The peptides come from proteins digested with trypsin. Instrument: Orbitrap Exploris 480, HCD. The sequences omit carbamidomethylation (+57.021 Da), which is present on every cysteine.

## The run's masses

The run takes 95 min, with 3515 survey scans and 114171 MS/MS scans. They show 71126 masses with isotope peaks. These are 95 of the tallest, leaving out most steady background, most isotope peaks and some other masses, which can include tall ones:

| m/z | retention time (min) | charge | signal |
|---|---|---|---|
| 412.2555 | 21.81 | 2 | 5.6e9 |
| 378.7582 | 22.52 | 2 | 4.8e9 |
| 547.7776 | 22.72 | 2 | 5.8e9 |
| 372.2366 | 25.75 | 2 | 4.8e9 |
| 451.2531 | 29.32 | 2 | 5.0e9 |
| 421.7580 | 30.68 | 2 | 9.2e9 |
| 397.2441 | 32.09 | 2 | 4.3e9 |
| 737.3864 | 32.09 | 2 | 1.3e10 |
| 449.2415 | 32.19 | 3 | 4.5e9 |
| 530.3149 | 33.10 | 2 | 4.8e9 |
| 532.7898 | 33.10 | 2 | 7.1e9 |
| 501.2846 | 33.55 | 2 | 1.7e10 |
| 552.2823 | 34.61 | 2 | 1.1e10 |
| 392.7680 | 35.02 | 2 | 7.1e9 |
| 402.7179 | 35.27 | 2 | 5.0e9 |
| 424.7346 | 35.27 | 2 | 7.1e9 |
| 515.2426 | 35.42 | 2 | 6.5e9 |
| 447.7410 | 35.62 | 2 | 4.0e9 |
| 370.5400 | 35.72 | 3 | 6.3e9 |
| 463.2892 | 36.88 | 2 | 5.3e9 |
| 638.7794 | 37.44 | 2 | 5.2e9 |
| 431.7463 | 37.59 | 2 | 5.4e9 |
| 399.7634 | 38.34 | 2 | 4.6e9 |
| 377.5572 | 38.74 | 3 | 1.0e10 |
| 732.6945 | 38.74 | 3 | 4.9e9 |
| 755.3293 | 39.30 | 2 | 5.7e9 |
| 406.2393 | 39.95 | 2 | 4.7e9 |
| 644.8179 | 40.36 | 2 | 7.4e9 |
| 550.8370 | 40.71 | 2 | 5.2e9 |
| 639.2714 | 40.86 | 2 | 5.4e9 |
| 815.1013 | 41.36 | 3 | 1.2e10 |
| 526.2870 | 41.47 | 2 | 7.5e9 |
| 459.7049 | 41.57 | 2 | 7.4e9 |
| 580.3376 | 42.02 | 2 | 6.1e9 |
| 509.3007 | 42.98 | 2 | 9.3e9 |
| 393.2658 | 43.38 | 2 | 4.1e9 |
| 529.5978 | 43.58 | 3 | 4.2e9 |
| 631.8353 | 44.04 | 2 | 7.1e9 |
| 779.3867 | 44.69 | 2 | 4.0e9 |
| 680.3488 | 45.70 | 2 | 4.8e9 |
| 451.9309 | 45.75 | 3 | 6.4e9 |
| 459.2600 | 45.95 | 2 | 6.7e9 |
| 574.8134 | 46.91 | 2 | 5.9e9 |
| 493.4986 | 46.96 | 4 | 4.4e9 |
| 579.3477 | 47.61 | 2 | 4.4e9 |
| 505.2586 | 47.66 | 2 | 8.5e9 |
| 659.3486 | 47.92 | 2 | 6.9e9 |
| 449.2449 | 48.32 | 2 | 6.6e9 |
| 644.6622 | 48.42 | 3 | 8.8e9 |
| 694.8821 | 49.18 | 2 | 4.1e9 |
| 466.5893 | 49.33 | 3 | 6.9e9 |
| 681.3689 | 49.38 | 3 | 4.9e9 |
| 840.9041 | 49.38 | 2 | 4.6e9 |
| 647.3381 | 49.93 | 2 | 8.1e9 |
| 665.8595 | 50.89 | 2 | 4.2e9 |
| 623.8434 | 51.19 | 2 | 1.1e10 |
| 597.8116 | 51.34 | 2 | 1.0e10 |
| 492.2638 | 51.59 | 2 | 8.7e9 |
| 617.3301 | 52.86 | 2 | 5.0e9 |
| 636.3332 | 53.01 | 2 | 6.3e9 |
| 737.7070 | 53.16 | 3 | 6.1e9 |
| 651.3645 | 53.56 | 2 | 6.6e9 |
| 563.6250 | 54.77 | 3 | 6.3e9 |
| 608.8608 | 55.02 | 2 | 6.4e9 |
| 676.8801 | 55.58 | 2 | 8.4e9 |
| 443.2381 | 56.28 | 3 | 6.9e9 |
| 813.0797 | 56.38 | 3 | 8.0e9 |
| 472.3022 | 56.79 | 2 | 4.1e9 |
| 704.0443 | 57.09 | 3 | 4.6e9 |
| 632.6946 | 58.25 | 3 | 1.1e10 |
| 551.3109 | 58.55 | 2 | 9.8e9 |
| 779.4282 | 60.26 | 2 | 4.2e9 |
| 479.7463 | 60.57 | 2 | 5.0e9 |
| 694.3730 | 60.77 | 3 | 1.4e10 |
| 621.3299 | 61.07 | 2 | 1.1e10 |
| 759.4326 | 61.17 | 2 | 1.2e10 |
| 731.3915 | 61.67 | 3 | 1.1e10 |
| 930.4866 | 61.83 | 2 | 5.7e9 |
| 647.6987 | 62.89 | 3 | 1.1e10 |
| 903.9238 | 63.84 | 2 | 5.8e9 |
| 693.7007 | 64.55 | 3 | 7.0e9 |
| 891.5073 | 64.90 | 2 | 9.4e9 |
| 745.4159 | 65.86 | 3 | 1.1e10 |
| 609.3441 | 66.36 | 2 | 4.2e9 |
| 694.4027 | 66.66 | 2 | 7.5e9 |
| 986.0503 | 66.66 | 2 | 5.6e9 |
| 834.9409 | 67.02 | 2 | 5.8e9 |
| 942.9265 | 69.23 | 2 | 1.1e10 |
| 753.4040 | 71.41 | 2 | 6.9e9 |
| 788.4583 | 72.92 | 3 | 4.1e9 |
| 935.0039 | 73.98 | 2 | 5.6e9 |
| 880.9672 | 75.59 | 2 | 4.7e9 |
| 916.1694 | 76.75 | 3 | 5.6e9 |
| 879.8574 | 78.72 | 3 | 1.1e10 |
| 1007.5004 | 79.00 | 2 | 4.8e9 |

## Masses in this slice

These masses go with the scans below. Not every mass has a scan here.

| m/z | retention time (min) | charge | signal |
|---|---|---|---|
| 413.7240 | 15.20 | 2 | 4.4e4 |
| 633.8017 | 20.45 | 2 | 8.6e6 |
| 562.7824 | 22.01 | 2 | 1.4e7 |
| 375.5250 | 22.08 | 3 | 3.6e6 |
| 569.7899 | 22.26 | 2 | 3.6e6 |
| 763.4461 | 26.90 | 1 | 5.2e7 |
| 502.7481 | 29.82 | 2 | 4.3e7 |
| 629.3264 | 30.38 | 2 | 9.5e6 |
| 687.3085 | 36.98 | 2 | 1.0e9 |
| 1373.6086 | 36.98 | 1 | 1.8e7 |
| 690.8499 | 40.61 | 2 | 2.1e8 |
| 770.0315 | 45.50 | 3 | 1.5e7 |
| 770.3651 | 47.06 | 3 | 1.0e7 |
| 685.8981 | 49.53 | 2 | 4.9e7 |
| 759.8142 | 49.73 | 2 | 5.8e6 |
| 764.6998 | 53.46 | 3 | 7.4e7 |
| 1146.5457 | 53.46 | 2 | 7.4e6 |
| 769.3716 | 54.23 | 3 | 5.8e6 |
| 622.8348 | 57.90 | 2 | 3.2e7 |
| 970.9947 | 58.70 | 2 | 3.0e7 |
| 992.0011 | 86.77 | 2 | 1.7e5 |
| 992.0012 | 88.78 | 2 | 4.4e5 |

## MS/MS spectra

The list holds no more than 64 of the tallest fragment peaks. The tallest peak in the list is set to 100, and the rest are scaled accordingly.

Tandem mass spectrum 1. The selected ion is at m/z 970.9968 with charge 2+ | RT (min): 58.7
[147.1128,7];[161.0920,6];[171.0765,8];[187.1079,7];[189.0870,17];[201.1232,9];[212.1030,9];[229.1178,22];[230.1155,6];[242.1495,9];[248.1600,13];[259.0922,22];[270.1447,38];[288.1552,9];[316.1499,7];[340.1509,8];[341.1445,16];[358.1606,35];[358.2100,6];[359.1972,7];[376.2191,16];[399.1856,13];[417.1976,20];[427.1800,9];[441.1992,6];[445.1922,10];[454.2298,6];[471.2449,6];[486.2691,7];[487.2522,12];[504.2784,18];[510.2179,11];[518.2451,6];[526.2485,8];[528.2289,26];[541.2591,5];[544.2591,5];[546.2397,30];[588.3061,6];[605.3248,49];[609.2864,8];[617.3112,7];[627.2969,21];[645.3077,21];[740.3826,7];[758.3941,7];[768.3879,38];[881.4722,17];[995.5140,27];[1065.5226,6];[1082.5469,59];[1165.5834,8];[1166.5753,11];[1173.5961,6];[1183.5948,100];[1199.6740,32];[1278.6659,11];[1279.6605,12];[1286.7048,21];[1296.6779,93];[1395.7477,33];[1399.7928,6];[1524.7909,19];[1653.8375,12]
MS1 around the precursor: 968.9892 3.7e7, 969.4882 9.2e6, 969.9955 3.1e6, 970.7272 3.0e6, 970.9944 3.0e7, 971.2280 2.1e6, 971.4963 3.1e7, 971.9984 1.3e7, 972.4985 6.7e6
Interpretation: TSVEEVLTSNLYTQQTK
Estimated confidence: 0.99
Close rivals: none
Fragment annotation: [(147.11, "y1"), (161.09, "a2"), (171.08, "b2-H2O"), (187.11, "int SV"), (189.09, "b2"), (201.12, "int VE-CO"), (212.10, "int TQ-H2O"), (229.12, "int VE"), (230.12, "int TQ"), (248.16, "y2"), (259.09, "int EE"), (270.14, "b3-H2O"), (288.16, "b3"), (316.15, "int SVE"), (340.15, "int VEE-H2O"), (358.16, "int VEE"), (358.21, "y3-H2O"), (376.22, "y3"), (399.19, "b4-H2O"), (417.20, "b4"), (445.19, "int SVEE"), (471.24, "int EEVL"), (486.27, "y4-H2O"), (487.25, "y4-NH3"), (504.28, "y4"), (518.25, "a5"), (528.23, "b5-H2O"), (546.24, "b5"), (605.32, "y5"), (617.31, "a6"), (627.30, "b6-H2O"), (645.31, "b6"), (740.38, "b7-H2O"), (758.39, "b7"), (768.39, "y6"), (881.47, "y7"), (995.51, "y8"), (1065.52, "y9-NH3"), (1082.55, "y9"), (1165.58, "y10-H2O"), (1166.58, "y10-NH3"), (1173.60, "b11"), (1183.59, "y10"), (1278.67, "y11-H2O"), (1279.66, "y11-NH3"), (1296.68, "y11"), (1395.75, "y12"), (1524.79, "y13"), (1653.84, "y14")]

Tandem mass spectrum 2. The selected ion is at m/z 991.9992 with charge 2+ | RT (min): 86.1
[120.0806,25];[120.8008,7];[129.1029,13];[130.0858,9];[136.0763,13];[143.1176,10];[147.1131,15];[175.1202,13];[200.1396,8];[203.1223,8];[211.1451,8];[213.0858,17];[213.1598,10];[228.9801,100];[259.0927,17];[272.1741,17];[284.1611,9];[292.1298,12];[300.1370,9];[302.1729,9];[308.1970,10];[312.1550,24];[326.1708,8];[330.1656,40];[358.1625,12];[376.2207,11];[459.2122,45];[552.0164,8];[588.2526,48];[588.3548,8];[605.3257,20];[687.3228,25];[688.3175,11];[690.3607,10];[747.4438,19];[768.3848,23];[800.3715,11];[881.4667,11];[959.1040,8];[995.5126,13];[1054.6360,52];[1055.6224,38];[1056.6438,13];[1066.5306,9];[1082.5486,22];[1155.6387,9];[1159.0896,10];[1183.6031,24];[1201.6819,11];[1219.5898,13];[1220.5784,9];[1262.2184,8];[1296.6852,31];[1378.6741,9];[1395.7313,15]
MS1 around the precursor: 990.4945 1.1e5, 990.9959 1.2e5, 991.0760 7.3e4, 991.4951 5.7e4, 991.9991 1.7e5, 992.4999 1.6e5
Compared with scan 1, this peptide measures about 42.00 Da heavier. Recurring here: scan 1's y5, y6, y7, y8, y9, y10, y11 and y12. Shifted by that mass: that scan's b3 to 330.17, b4 to 459.21, b5 to 588.25, b6 to 687.32.
Interpretation: [Acetyl]-TSVEEVLTSNLYTQQTK
Estimated confidence: 0.99
Close rivals: none
Fragment annotation: [(129.10, "y1-H2O"), (130.09, "y1-NH3"), (136.08, "immonium Y"), (147.11, "y1"), (213.09, "b2-H2O"), (213.16, "int VL"), (259.09, "int EE"), (302.17, "a3"), (312.16, "b3-H2O"), (330.17, "b3"), (358.16, "int VEE"), (376.22, "y3"), (459.21, "b4"), (588.25, "b5"), (605.33, "y5"), (687.32, "b6"), (768.38, "y6"), (881.47, "y7"), (995.51, "y8"), (1082.55, "y9"), (1183.60, "y10"), (1296.69, "y11"), (1378.67, "b12"), (1395.73, "y12")]

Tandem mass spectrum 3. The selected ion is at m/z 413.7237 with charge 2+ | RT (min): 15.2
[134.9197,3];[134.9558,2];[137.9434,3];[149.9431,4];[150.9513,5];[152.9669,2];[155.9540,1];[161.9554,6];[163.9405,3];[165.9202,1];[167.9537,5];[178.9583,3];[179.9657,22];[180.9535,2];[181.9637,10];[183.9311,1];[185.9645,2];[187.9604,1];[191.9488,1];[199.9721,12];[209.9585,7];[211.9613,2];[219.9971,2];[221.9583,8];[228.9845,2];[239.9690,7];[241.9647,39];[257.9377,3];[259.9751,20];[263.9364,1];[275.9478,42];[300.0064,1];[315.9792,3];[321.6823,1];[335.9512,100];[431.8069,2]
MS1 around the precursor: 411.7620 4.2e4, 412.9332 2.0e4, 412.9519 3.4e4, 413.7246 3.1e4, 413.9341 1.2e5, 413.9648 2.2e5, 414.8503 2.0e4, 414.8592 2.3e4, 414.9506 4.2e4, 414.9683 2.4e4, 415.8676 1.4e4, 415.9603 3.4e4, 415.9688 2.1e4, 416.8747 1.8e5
Interpretation: PSHGSLTK
Estimated confidence: 0.45
Close rivals: something unlisted - 0.55
Fragment annotation: [(321.68, "y6^2+")]

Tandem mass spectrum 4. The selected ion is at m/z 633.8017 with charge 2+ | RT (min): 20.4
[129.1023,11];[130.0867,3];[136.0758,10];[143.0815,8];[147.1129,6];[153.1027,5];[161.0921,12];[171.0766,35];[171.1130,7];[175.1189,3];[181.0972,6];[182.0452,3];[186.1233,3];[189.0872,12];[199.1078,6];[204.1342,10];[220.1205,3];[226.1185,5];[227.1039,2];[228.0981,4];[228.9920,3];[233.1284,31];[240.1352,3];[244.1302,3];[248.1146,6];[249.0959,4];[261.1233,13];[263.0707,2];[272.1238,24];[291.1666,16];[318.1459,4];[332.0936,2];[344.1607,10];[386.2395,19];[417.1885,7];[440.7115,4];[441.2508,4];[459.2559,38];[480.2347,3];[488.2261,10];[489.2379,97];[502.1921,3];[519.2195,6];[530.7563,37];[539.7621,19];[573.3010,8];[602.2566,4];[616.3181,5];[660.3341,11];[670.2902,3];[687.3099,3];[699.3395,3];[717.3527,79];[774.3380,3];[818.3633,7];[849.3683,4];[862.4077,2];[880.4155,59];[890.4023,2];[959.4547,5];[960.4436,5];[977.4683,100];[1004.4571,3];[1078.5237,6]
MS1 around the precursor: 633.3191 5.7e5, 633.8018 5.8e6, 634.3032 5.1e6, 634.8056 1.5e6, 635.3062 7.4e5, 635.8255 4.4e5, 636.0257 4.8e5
Interpretation: TSTPYGSNPASGK
Estimated confidence: 0.99
Close rivals: none
Fragment annotation: [(129.10, "y1-H2O"), (130.09, "y1-NH3"), (136.08, "immonium Y"), (147.11, "y1"), (161.09, "a2"), (171.08, "b2-H2O"), (171.11, "int TP-CO"), (181.10, "int TP-H2O"), (186.12, "y2-H2O"), (189.09, "b2"), (199.11, "int TP"), (204.13, "y2"), (233.13, "int PY-CO"), (261.12, "int PY"), (272.12, "b3-H2O"), (291.17, "y3"), (318.15, "int PYG"), (440.71, "y9^2+"), (441.25, "y5-H2O"), (459.26, "y5"), (480.23, "y10-H2O^2+"), (489.24, "y10^2+"), (519.22, "int PYGSN"), (530.76, "y11-H2O^2+"), (539.76, "y11^2+"), (573.30, "y6"), (660.33, "y7"), (699.34, "y8-H2O"), (717.35, "y8"), (862.41, "y9-H2O"), (880.42, "y9"), (959.45, "y10-H2O"), (960.44, "y10-NH3"), (977.47, "y10"), (1078.52, "y11")]

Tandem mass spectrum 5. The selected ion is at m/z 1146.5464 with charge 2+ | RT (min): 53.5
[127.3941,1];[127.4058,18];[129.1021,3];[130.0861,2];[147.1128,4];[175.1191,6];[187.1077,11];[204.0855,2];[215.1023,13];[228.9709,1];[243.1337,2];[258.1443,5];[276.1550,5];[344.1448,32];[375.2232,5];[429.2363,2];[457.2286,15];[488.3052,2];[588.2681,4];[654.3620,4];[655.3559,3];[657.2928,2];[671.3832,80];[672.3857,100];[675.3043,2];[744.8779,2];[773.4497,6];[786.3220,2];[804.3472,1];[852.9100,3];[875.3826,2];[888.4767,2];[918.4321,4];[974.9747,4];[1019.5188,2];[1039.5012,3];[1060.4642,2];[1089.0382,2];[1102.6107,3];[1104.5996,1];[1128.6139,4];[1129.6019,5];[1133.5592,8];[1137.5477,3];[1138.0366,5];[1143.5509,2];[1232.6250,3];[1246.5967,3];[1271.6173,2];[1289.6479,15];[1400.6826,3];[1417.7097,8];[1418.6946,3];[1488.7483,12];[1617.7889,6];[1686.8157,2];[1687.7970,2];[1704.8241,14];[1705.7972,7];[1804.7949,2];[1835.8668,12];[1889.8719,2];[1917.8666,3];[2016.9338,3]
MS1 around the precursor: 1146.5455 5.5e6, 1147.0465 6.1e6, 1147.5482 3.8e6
Interpretation: DVEIMSEAQGVNMDREIVEK
Estimated confidence: 0.99
Close rivals: none
Fragment annotation: [(129.10, "y1-H2O"), (130.09, "y1-NH3"), (147.11, "y1"), (187.11, "a2"), (215.10, "b2"), (243.13, "int EI"), (258.14, "y2-H2O"), (276.16, "y2"), (344.14, "b3"), (375.22, "y3"), (429.24, "a4"), (457.23, "b4"), (488.31, "y4"), (588.27, "b5"), (657.29, "b6-H2O"), (675.30, "b6"), (744.88, "y13^2+"), (773.45, "y6"), (804.35, "b7"), (852.91, "y15^2+"), (875.38, "b8"), (888.48, "y7"), (918.43, "y16^2+"), (974.97, "y17^2+"), (1019.52, "y8"), (1039.50, "y18^2+"), (1060.46, "b10"), (1089.04, "y19^2+"), (1133.56, "y9"), (1137.55, "precursor-H2O^2+"), (1138.04, "precursor-NH3^2+"), (1232.63, "y10"), (1289.65, "y11"), (1400.68, "y12-NH3"), (1417.71, "y12"), (1488.75, "y13"), (1617.79, "y14"), (1686.82, "y15-H2O"), (1687.80, "y15-NH3"), (1704.82, "y15"), (1804.79, "b16"), (1835.87, "y16"), (1889.87, "a17"), (1917.87, "b17"), (2016.93, "b18")]

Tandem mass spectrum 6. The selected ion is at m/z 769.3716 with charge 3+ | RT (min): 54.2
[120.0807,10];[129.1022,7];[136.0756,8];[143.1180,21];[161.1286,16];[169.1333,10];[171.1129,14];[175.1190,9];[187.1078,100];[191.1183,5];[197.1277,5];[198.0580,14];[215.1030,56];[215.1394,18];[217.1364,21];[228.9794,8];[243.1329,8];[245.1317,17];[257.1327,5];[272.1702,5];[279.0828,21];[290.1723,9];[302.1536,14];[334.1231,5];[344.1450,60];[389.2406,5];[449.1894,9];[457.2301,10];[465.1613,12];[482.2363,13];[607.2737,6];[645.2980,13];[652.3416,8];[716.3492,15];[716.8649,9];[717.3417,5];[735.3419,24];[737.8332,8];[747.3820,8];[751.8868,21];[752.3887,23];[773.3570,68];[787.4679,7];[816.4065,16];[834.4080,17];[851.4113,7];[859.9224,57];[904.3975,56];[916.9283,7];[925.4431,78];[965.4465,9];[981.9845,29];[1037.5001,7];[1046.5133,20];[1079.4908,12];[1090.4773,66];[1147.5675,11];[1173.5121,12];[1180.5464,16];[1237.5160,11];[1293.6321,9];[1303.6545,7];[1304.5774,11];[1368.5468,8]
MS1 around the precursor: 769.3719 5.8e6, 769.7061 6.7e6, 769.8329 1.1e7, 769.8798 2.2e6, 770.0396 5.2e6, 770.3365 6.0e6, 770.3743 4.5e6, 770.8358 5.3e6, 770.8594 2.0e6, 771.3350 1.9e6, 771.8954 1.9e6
Compared with scan 5, the neutral mass is about 14.01 Da heavier. The peaks in common include scan 5's b2, b3 and b4. Moved by the same mass, divided by the ion's charge: scan 5's y1 to 161.13, y2 to 290.17, y3 to 389.24, y6 to 787.47, y13^2+ to 751.89.
Interpretation: DVEIMSEAQGVNMDREIVEK[Methyl]
Estimated confidence: 0.85
Close rivals: DVEIMSEAQGVNMDREIVE[Methyl]K - 0.05
Fragment annotation, assuming the first: [(143.12, "y1-H2O"), (161.13, "y1"), (187.11, "a2"), (215.10, "b2"), (215.14, "int EI-CO"), (217.14, "int IM-CO"), (243.13, "int EI"), (245.13, "int IM"), (290.17, "y2"), (344.15, "b3"), (389.24, "y3"), (457.23, "b4"), (652.34, "y11^2+"), (751.89, "y13^2+"), (752.39, "y13^2+ 13C"), (787.47, "y6"), (816.41, "y14^2+"), (851.41, "y15-NH3^2+"), (859.92, "y15^2+"), (916.93, "y16-NH3^2+"), (925.44, "y16^2+"), (981.98, "y17^2+"), (1037.50, "y18-H2O^2+"), (1046.51, "y18^2+")]

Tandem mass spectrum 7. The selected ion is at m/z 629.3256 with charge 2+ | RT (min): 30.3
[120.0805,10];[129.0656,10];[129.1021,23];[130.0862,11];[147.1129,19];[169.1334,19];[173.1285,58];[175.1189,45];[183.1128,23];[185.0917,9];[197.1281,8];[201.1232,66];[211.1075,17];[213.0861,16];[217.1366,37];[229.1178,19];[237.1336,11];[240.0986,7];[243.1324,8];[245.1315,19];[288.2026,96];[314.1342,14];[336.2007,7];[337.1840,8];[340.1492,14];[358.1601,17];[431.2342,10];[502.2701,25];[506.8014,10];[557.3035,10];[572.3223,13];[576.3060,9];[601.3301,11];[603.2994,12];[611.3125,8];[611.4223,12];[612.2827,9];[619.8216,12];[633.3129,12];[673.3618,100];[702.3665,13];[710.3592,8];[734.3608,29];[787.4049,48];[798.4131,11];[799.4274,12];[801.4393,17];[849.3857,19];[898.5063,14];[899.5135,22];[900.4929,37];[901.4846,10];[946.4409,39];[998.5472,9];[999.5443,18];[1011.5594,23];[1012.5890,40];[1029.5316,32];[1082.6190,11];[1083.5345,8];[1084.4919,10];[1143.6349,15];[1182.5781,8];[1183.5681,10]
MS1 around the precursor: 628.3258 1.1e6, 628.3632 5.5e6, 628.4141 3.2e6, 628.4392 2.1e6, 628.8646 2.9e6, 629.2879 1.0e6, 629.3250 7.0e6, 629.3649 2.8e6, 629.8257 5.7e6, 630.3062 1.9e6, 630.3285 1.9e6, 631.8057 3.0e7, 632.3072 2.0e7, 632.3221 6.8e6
Interpretation: EVELNPNSTVR
Estimated confidence: 0.99
Close rivals: none
Fragment annotation: [(175.12, "y1"), (201.12, "a2"), (211.11, "b2-H2O"), (229.12, "b2"), (337.18, "y6^2+"), (340.15, "b3-H2O"), (358.16, "b3"), (576.31, "y5"), (673.36, "y6"), (787.40, "y7"), (900.49, "y8"), (1029.53, "y9"), (1083.53, "b10")]

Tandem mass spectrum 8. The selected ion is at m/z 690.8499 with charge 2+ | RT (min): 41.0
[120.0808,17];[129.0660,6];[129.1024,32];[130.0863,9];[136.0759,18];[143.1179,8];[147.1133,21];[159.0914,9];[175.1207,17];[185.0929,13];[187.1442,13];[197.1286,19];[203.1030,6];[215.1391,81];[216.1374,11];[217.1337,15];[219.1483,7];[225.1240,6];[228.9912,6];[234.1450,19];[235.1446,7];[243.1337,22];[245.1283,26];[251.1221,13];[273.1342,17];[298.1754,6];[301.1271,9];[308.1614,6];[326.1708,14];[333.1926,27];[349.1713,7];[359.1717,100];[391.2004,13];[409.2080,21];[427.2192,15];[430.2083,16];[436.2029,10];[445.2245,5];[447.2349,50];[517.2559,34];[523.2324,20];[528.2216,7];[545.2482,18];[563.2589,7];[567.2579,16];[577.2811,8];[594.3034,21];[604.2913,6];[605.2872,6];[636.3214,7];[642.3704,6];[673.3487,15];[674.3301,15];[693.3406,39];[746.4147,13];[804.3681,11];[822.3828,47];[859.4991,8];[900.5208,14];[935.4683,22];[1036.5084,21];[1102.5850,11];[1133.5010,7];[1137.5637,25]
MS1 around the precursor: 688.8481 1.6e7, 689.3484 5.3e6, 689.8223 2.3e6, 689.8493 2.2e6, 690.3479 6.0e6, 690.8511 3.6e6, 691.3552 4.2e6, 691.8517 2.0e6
Interpretation: EITTIEGLSSDSK with an M+1 precursor
Estimated confidence: 0.90
Close rivals: none
Fragment annotation: [(129.10, "y1-H2O"), (130.09, "y1-NH3"), (147.11, "y1"), (215.14, "a2"), (225.12, "b2-H2O"), (234.15, "y2"), (243.13, "b2"), (326.17, "b3-H2O"), (349.17, "y3"), (427.22, "b4-H2O"), (436.20, "y4"), (445.22, "b4"), (523.23, "y5"), (636.32, "y6"), (693.34, "y7"), (804.37, "y8-H2O"), (822.38, "y8"), (935.47, "y9"), (1036.51, "y10"), (1137.56, "y11")]

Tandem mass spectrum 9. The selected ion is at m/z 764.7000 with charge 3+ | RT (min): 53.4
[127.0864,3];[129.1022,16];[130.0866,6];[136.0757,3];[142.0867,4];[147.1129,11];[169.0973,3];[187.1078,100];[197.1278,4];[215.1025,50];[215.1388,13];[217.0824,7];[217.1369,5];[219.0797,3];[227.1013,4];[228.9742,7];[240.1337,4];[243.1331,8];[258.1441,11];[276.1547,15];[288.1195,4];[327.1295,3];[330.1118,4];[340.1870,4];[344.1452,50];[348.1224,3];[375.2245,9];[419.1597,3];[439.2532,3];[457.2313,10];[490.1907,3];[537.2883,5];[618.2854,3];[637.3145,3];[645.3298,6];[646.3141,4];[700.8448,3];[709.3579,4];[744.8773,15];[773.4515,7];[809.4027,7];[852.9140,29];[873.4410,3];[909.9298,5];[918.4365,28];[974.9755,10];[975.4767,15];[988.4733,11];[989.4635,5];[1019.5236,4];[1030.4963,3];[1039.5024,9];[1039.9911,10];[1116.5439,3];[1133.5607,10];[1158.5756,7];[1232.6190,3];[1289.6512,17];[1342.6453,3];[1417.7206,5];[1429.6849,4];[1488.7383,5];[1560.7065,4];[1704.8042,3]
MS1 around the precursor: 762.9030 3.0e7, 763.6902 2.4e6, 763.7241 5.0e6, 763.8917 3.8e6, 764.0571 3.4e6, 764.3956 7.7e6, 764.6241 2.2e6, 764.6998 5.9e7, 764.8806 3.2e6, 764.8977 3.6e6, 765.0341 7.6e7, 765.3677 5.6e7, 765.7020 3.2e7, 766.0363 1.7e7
Same neutral mass as scan 5, at another charge and at about the same time. Recurring here: scan 5's y12, y13, y13^2+, y15, y15^2+, y16^2+, y17^2+ and y18^2+.
Interpretation: DVEIMSEAQGVNMDREIVEK
Estimated confidence: 0.99
Close rivals: none
Fragment annotation: [(129.10, "y1-H2O"), (130.09, "y1-NH3"), (147.11, "y1"), (187.11, "a2"), (215.10, "b2"), (215.14, "int EI-CO"), (217.08, "int SE"), (219.08, "int MS"), (243.13, "int EI"), (258.14, "y2-H2O"), (276.15, "y2"), (288.12, "int SEA"), (330.11, "int MSE-H2O"), (344.15, "b3"), (348.12, "int MSE"), (375.22, "y3"), (419.16, "int MSEA"), (457.23, "b4"), (645.33, "y11^2+"), (700.84, "y12-NH3^2+"), (709.36, "y12^2+"), (744.88, "y13^2+"), (773.45, "y6"), (809.40, "y14^2+"), (852.91, "y15^2+"), (909.93, "y16-NH3^2+"), (918.44, "y16^2+"), (974.98, "y17^2+"), (975.48, "y17^2+ 13C"), (1019.52, "y8"), (1030.50, "y18-H2O^2+"), (1039.50, "y18^2+"), (1116.54, "y9-NH3"), (1133.56, "y9"), (1232.62, "y10"), (1289.65, "y11"), (1417.72, "y12"), (1488.74, "y13"), (1704.80, "y15")]

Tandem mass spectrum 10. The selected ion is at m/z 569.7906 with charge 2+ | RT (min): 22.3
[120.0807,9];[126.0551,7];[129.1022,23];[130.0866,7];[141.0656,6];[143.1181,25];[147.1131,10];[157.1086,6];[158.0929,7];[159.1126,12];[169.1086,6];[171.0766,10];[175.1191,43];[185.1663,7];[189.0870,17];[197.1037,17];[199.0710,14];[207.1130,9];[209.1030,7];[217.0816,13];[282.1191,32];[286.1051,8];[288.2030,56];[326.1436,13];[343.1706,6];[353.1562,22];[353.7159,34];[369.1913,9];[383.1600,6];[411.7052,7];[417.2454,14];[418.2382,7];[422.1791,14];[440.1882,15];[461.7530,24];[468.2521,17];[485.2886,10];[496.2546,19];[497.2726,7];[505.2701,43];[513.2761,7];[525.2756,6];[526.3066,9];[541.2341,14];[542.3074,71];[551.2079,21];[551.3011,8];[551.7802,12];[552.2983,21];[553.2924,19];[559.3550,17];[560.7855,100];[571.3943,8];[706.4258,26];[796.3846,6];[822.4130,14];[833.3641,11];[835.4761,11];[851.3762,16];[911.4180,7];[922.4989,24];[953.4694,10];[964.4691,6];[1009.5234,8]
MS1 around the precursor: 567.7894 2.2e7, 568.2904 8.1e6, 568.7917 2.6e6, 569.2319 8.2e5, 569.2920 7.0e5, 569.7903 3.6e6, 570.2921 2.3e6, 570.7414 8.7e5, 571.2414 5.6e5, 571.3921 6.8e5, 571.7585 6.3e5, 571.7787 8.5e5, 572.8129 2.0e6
Interpretation: ESSEFK[Methyl]EIR
Estimated confidence: 0.90
Close rivals: none
Fragment annotation: [(120.08, "immonium F"), (157.11, "y1-H2O"), (158.09, "y1-NH3"), (175.12, "y1"), (189.09, "a2"), (199.07, "b2-H2O"), (217.08, "b2"), (286.11, "b3-H2O"), (288.20, "y2"), (353.16, "b6-NH3^2+"), (353.72, "y5^2+"), (417.25, "y3"), (418.24, "y6^2+"), (461.75, "y7^2+"), (505.27, "y8^2+"), (559.36, "y4"), (560.79, "precursor-H2O^2+"), (706.43, "y5"), (833.36, "b7-H2O"), (835.48, "y6"), (851.38, "b7"), (922.50, "y7"), (964.47, "b8"), (1009.52, "y8")]

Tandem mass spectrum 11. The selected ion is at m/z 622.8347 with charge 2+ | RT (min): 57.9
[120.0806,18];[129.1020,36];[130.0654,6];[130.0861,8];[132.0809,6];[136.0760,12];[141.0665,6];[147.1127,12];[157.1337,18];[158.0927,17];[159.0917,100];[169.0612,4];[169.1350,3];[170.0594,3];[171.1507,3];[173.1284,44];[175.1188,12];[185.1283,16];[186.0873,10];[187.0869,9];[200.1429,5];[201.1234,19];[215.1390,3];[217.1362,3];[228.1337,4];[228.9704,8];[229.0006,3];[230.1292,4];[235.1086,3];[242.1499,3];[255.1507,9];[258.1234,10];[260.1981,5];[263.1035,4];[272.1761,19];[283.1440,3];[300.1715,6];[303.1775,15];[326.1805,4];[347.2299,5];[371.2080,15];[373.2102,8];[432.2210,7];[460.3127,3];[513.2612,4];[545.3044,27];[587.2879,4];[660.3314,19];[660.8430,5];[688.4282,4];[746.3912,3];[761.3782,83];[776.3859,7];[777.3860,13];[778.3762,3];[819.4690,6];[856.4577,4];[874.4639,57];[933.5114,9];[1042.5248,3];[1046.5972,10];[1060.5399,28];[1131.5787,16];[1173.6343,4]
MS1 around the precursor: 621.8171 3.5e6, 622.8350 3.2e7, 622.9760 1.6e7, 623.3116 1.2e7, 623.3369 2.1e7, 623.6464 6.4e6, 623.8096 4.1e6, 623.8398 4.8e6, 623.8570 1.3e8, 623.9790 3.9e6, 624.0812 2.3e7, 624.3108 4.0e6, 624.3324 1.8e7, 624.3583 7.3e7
Interpretation: IAWLTDIEQR
Estimated confidence: 0.99
Close rivals: none
Fragment annotation: [(157.13, "a2"), (158.09, "y1-NH3"), (159.09, "immonium W"), (175.12, "y1"), (185.13, "b2"), (215.14, "int LT"), (230.13, "int AW-CO"), (258.12, "int AW"), (272.18, "int WL-CO"), (300.17, "int WL"), (303.18, "y2"), (371.21, "b3"), (432.22, "y3"), (545.30, "y4"), (660.33, "y5"), (761.38, "y6"), (856.46, "y7-H2O"), (874.46, "y7"), (1042.52, "y8-H2O"), (1060.54, "y8"), (1131.58, "y9")]

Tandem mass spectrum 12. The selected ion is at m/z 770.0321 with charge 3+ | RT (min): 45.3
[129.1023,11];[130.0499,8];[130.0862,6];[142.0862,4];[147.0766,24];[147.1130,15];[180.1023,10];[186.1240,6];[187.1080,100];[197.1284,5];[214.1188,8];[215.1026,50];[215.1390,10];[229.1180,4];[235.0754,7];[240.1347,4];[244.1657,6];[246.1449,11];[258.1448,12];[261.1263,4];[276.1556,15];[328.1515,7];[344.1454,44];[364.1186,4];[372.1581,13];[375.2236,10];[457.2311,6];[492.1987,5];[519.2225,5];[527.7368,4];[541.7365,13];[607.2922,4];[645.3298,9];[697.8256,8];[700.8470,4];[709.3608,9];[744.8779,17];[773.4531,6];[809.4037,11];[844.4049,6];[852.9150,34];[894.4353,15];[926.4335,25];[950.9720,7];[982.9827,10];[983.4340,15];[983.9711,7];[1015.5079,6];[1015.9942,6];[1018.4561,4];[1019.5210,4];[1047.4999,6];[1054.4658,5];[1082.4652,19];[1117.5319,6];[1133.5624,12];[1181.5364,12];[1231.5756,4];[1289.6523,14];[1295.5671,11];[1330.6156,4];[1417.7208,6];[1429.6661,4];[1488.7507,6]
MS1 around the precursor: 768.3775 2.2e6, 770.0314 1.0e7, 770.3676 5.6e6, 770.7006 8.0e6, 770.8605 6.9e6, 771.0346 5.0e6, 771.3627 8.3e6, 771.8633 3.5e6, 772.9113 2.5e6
Compared with scan 5, this peptide measures about 16.00 Da heavier. Recurring here: scan 5's y6, y8, y9, y11, y12, y13, y13^2+ and y15^2+. Shifted by that mass, divided by the ion's charge: scan 5's y16^2+ to 926.43, y17^2+ to 982.98, y18^2+ to 1047.50.
Interpretation: DVEIM[Oxidation]SEAQGVNMDREIVEK
Estimated confidence: 0.99
Close rivals: none
Fragment annotation: [(129.10, "y1-H2O"), (130.09, "y1-NH3"), (147.11, "y1"), (186.12, "int VN-CO"), (187.11, "a2"), (214.12, "int VN"), (215.10, "b2"), (229.12, "int VE"), (235.08, "int M[Oxidation]S"), (258.14, "y2-H2O"), (261.13, "int IM[Oxidation]"), (276.16, "y2"), (344.15, "b3"), (364.12, "int M[Oxidation]SE"), (375.22, "y3"), (457.23, "b4"), (645.33, "y11^2+"), (700.85, "y12-NH3^2+"), (709.36, "y12^2+"), (744.88, "y13^2+"), (773.45, "y6"), (809.40, "y14^2+"), (844.40, "y15-NH3^2+"), (852.92, "y15^2+"), (894.44, "y16-CH4SO^2+"), (926.43, "y16^2+"), (950.97, "y17-CH4SO^2+"), (982.98, "y17^2+"), (1019.52, "y8"), (1047.50, "y18^2+"), (1133.56, "y9"), (1289.65, "y11"), (1417.72, "y12"), (1488.75, "y13")]

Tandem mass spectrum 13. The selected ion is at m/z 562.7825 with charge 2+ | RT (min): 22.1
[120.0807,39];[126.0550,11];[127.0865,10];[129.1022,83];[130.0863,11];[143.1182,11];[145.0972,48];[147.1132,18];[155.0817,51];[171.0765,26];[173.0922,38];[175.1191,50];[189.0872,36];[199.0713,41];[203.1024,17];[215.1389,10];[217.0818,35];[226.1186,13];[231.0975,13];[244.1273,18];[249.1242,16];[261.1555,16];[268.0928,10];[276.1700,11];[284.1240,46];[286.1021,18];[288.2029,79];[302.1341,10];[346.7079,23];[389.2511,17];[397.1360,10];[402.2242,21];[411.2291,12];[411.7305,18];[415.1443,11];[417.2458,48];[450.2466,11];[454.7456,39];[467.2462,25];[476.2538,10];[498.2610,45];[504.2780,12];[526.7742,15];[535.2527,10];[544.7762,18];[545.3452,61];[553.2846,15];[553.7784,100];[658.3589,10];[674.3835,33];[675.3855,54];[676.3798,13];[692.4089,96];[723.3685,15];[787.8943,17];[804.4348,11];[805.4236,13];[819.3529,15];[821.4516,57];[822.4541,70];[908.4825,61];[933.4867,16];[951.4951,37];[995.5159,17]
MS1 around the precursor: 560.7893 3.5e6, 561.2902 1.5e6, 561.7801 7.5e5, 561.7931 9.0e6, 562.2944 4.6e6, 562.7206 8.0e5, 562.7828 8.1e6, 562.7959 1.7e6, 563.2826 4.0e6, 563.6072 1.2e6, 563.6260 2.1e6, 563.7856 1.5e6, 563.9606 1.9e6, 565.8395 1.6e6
Against scan 10, the neutral mass is about 14.02 Da lighter. Recurring here: that scan's b2, y1, y2 and y3. Shifted by that mass, divided by the ion's charge: that scan's y4 to 545.35, y5 to 692.41, y5^2+ to 346.71, y6 to 821.45, y6^2+ to 411.23.
Interpretation: ESSEFKEIR
Estimated confidence: 0.99
Close rivals: none
Fragment annotation: [(120.08, "immonium F"), (175.12, "y1"), (189.09, "a2"), (199.07, "b2-H2O"), (217.08, "b2"), (276.17, "int FK"), (286.10, "b3-H2O"), (288.20, "y2"), (346.71, "y5^2+"), (402.22, "y6-H2O^2+"), (411.23, "y6^2+"), (415.14, "b4-H2O"), (417.25, "y3"), (454.75, "y7^2+"), (498.26, "y8^2+"), (545.35, "y4"), (553.78, "precursor-H2O^2+"), (675.39, "y5-NH3"), (692.41, "y5"), (819.35, "b7-H2O"), (821.45, "y6"), (908.48, "y7"), (995.52, "y8")]

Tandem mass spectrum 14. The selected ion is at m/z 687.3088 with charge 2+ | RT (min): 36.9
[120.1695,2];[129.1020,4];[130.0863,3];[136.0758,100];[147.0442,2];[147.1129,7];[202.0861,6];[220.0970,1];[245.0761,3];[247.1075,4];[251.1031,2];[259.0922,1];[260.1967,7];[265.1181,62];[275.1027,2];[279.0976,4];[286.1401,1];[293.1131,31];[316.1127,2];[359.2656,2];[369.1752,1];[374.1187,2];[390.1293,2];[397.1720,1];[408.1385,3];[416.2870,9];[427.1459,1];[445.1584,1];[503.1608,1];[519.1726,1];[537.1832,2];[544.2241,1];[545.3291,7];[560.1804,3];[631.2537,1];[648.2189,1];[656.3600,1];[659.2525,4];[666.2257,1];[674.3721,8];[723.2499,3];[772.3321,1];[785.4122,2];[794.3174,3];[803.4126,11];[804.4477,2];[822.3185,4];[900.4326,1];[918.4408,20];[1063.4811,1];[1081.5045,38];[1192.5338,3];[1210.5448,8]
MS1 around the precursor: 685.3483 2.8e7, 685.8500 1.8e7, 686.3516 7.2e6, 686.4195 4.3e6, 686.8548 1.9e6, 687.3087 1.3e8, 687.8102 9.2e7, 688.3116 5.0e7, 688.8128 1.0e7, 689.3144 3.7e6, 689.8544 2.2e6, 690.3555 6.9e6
Interpretation: YEYDEEEGVIK
Estimated confidence: 0.99
Close rivals: none
Fragment annotation: [(129.10, "y1-H2O"), (130.09, "y1-NH3"), (136.08, "immonium Y"), (147.11, "y1"), (245.08, "int DE"), (251.10, "int YD-CO"), (259.09, "int EE"), (260.20, "y2"), (265.12, "a2"), (275.10, "b2-H2O"), (279.10, "int YD"), (286.14, "int EGV"), (293.11, "b2"), (316.11, "int EEG"), (359.27, "y3"), (374.12, "int DEE"), (390.13, "int EYD-H2O"), (408.14, "int EYD"), (416.29, "y4"), (445.16, "int EEEG"), (503.16, "int DEEE"), (537.18, "int EYDE"), (545.33, "y5"), (656.36, "y6-H2O"), (674.37, "y6"), (803.41, "y7"), (900.43, "y8-H2O"), (918.44, "y8"), (1081.50, "y9"), (1192.53, "y10-H2O"), (1210.54, "y10")]

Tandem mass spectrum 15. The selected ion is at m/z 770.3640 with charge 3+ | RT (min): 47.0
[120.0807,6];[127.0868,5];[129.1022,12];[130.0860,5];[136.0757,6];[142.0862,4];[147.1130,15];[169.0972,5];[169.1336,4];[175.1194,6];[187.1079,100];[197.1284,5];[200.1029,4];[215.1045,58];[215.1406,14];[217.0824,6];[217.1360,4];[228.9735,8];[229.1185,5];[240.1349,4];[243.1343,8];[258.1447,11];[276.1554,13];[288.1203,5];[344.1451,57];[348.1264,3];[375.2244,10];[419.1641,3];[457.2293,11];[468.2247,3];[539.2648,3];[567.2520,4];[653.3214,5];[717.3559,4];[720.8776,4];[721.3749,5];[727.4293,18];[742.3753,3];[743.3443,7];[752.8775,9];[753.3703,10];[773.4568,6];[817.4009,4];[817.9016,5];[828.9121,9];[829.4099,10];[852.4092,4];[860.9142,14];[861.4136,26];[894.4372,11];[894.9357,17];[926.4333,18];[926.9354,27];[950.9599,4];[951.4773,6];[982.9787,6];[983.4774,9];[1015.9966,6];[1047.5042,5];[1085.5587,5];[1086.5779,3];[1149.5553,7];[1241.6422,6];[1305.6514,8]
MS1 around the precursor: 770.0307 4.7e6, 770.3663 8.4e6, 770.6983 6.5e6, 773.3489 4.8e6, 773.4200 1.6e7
Interpretation: DVEIMSEAQGVNM[Oxidation]DREIVEK with an M+1 precursor
Estimated confidence: 0.99
Close rivals: none
Fragment annotation: [(129.10, "y1-H2O"), (130.09, "y1-NH3"), (147.11, "y1"), (187.11, "a2"), (200.10, "int AQ"), (215.10, "b2"), (215.14, "int EI-CO"), (217.08, "int SE"), (229.12, "int VE"), (243.13, "int EI"), (258.14, "y2-H2O"), (276.16, "y2"), (288.12, "int SEA"), (344.15, "b3"), (375.22, "y3"), (457.23, "b4"), (653.32, "y11^2+"), (717.36, "y12^2+"), (720.88, "y13-CH4SO^2+"), (721.37, "y13-CH4SO^2+ 13C"), (752.88, "y13^2+"), (773.46, "y6"), (817.40, "y14^2+"), (817.90, "y14^2+ 13C"), (828.91, "y15-CH4SO^2+"), (829.41, "y15-CH4SO^2+ 13C"), (852.41, "y15-NH3^2+"), (860.91, "y15^2+"), (861.41, "y15^2+ 13C"), (894.44, "y16-CH4SO^2+"), (894.94, "y16-CH4SO^2+ 13C"), (926.43, "y16^2+"), (926.94, "y16^2+ 13C"), (982.98, "y17^2+"), (983.48, "y17^2+ 13C"), (1047.50, "y18^2+"), (1085.56, "y9-CH4SO"), (1149.56, "y9"), (1241.64, "y11-CH4SO"), (1305.65, "y11")]

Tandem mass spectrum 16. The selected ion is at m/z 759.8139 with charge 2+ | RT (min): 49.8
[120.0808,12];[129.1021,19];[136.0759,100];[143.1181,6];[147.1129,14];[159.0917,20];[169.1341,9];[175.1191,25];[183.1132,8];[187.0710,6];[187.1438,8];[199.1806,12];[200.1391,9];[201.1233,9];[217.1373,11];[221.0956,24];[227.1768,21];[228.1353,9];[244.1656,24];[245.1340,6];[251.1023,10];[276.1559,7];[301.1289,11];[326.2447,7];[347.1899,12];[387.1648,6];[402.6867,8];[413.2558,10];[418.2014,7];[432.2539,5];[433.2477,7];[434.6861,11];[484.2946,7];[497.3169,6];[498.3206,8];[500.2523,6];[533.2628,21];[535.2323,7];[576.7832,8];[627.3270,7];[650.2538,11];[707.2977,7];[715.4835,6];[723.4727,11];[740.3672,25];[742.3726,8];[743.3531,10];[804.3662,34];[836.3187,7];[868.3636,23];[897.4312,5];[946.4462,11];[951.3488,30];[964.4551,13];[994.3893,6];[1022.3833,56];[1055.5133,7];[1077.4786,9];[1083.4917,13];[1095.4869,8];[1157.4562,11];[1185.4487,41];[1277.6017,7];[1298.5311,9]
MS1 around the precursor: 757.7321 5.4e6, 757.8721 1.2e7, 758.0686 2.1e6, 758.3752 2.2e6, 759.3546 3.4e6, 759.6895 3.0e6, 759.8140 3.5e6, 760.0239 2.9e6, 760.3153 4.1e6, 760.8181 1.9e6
Interpretation: HYYADGEDAYLMA
Estimated confidence: 0.99
Close rivals: none
Fragment annotation: [(136.08, "immonium Y"), (221.10, "y2"), (301.13, "b2"), (535.23, "b4"), (650.25, "b5"), (836.32, "b7"), (951.35, "b8"), (994.39, "a9"), (1022.38, "b9"), (1157.46, "a10"), (1185.45, "b10"), (1298.53, "b11")]

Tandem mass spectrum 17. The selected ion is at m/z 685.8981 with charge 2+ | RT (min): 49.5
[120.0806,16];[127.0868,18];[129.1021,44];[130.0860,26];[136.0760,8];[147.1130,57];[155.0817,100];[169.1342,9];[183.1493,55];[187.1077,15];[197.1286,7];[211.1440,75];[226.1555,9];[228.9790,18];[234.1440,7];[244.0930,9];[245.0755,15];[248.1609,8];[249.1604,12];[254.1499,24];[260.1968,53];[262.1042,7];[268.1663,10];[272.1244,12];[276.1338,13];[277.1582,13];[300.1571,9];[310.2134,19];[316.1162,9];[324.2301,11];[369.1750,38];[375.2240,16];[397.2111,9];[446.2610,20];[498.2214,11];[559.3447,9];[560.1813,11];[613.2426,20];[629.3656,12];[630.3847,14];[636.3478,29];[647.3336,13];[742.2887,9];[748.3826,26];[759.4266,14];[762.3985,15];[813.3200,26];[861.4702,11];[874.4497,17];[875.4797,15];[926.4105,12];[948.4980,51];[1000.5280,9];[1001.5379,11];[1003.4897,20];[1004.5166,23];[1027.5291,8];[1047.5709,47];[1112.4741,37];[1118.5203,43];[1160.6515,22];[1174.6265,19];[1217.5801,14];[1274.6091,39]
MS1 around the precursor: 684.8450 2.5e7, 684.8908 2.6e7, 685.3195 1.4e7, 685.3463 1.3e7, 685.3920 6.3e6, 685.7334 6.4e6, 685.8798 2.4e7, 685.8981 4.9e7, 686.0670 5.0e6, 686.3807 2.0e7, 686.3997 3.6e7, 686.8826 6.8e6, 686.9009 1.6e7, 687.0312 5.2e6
Interpretation: IPIVSITGENVTK
Estimated confidence: 0.99
Close rivals: none
Fragment annotation: [(129.10, "y1-H2O"), (130.09, "y1-NH3"), (147.11, "y1"), (183.15, "a2"), (211.14, "b2"), (248.16, "y2"), (310.21, "int PIV"), (324.23, "b3"), (647.33, "y6"), (748.38, "y7"), (861.47, "y8"), (948.50, "y9"), (1047.57, "y10"), (1160.65, "y11")]

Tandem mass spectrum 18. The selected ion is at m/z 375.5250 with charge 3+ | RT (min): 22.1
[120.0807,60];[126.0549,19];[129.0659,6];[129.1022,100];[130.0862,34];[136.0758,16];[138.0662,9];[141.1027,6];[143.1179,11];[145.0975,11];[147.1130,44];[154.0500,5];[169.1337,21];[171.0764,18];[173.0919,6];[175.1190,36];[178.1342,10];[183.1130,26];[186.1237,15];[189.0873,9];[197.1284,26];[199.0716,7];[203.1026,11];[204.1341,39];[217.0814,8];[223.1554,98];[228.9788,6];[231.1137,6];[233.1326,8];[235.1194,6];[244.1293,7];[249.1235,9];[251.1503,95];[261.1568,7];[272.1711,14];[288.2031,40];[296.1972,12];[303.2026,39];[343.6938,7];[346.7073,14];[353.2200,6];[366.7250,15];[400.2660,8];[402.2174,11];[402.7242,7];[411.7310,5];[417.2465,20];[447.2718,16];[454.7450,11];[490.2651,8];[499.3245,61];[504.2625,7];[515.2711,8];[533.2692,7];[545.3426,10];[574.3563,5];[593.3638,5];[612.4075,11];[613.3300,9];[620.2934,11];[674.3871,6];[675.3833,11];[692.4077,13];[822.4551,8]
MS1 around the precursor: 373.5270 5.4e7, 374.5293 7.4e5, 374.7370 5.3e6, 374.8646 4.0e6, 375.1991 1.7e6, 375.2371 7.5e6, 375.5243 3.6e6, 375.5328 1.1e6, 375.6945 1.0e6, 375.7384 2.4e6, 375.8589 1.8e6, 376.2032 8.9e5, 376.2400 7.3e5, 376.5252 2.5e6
The same neutral mass as scan 13, at another charge and at about the same time. Shared peaks include that scan's b2, y1, y2, y3, y4, y5, y5^2+ and y7^2+.
Interpretation: ESSEFKEIR
Estimated confidence: 0.99
Close rivals: none
Fragment annotation: [(120.08, "immonium F"), (175.12, "y1"), (189.09, "a2"), (199.07, "b2-H2O"), (217.08, "b2"), (288.20, "y2"), (346.71, "y5^2+"), (417.25, "y3"), (454.75, "y7^2+"), (545.34, "y4"), (675.38, "y5-NH3"), (692.41, "y5")]

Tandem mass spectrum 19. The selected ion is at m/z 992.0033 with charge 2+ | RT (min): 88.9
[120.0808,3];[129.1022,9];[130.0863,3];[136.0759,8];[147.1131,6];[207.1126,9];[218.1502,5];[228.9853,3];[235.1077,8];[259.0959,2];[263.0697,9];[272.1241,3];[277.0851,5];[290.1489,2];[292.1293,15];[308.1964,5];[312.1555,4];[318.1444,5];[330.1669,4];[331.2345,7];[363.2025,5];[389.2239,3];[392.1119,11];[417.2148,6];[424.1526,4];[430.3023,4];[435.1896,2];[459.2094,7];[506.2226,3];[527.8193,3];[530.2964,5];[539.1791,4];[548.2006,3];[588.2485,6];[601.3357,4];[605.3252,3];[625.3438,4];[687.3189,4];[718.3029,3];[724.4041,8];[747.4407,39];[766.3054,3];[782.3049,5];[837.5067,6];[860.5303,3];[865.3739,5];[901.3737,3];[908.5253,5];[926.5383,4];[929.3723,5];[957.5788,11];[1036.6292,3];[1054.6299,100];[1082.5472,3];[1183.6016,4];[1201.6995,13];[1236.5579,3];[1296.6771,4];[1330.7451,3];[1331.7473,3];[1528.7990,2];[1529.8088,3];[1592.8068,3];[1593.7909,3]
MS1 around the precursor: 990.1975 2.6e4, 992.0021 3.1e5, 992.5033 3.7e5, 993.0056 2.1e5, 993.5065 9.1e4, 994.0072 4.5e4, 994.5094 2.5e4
The same precursor as scan 2, but 3 min later. Shared peaks include that scan's b4, b5, b6, y1, y5, y9, y10 and y11.
Interpretation: [Acetyl]-TSVEEVLTSNLYTQQTK
Estimated confidence: 0.90
Close rivals: none
Fragment annotation: [(129.10, "y1-H2O"), (130.09, "y1-NH3"), (136.08, "immonium Y"), (147.11, "y1"), (312.16, "b3-H2O"), (330.17, "b3"), (459.21, "b4"), (588.25, "b5"), (605.33, "y5"), (687.32, "b6"), (1082.55, "y9"), (1183.60, "y10"), (1296.68, "y11")]

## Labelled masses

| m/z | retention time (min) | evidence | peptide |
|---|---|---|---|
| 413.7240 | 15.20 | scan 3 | PSHGSLTK (only a guess) |
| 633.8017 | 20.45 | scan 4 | TSTPYGSNPASGK |
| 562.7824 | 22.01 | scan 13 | ESSEFKEIR |
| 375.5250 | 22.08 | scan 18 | ESSEFKEIR |
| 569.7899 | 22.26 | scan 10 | ESSEFK[Methyl]EIR |
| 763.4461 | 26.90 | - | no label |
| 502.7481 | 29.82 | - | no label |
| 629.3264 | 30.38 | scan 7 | EVELNPNSTVR |
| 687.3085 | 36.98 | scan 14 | YEYDEEEGVIK |
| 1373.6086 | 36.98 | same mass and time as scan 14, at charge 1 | YEYDEEEGVIK |
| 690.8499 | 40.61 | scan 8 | EITTIEGLSSDSK with an M+1 precursor |
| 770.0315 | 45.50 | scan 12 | DVEIM[Oxidation]SEAQGVNMDREIVEK |
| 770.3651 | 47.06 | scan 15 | DVEIMSEAQGVNM[Oxidation]DREIVEK with an M+1 precursor |
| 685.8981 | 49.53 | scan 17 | IPIVSITGENVTK |
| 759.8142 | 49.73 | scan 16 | HYYADGEDAYLMA |
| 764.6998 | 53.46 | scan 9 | DVEIMSEAQGVNMDREIVEK |
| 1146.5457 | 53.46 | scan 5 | DVEIMSEAQGVNMDREIVEK |
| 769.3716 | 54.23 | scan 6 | DVEIMSEAQGVNMDREIVEK[Methyl] (site uncertain) |
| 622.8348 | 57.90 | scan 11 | IAWLTDIEQR |
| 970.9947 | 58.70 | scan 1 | TSVEEVLTSNLYTQQTK |
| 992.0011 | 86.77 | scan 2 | [Acetyl]-TSVEEVLTSNLYTQQTK |
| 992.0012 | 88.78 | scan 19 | [Acetyl]-TSVEEVLTSNLYTQQTK |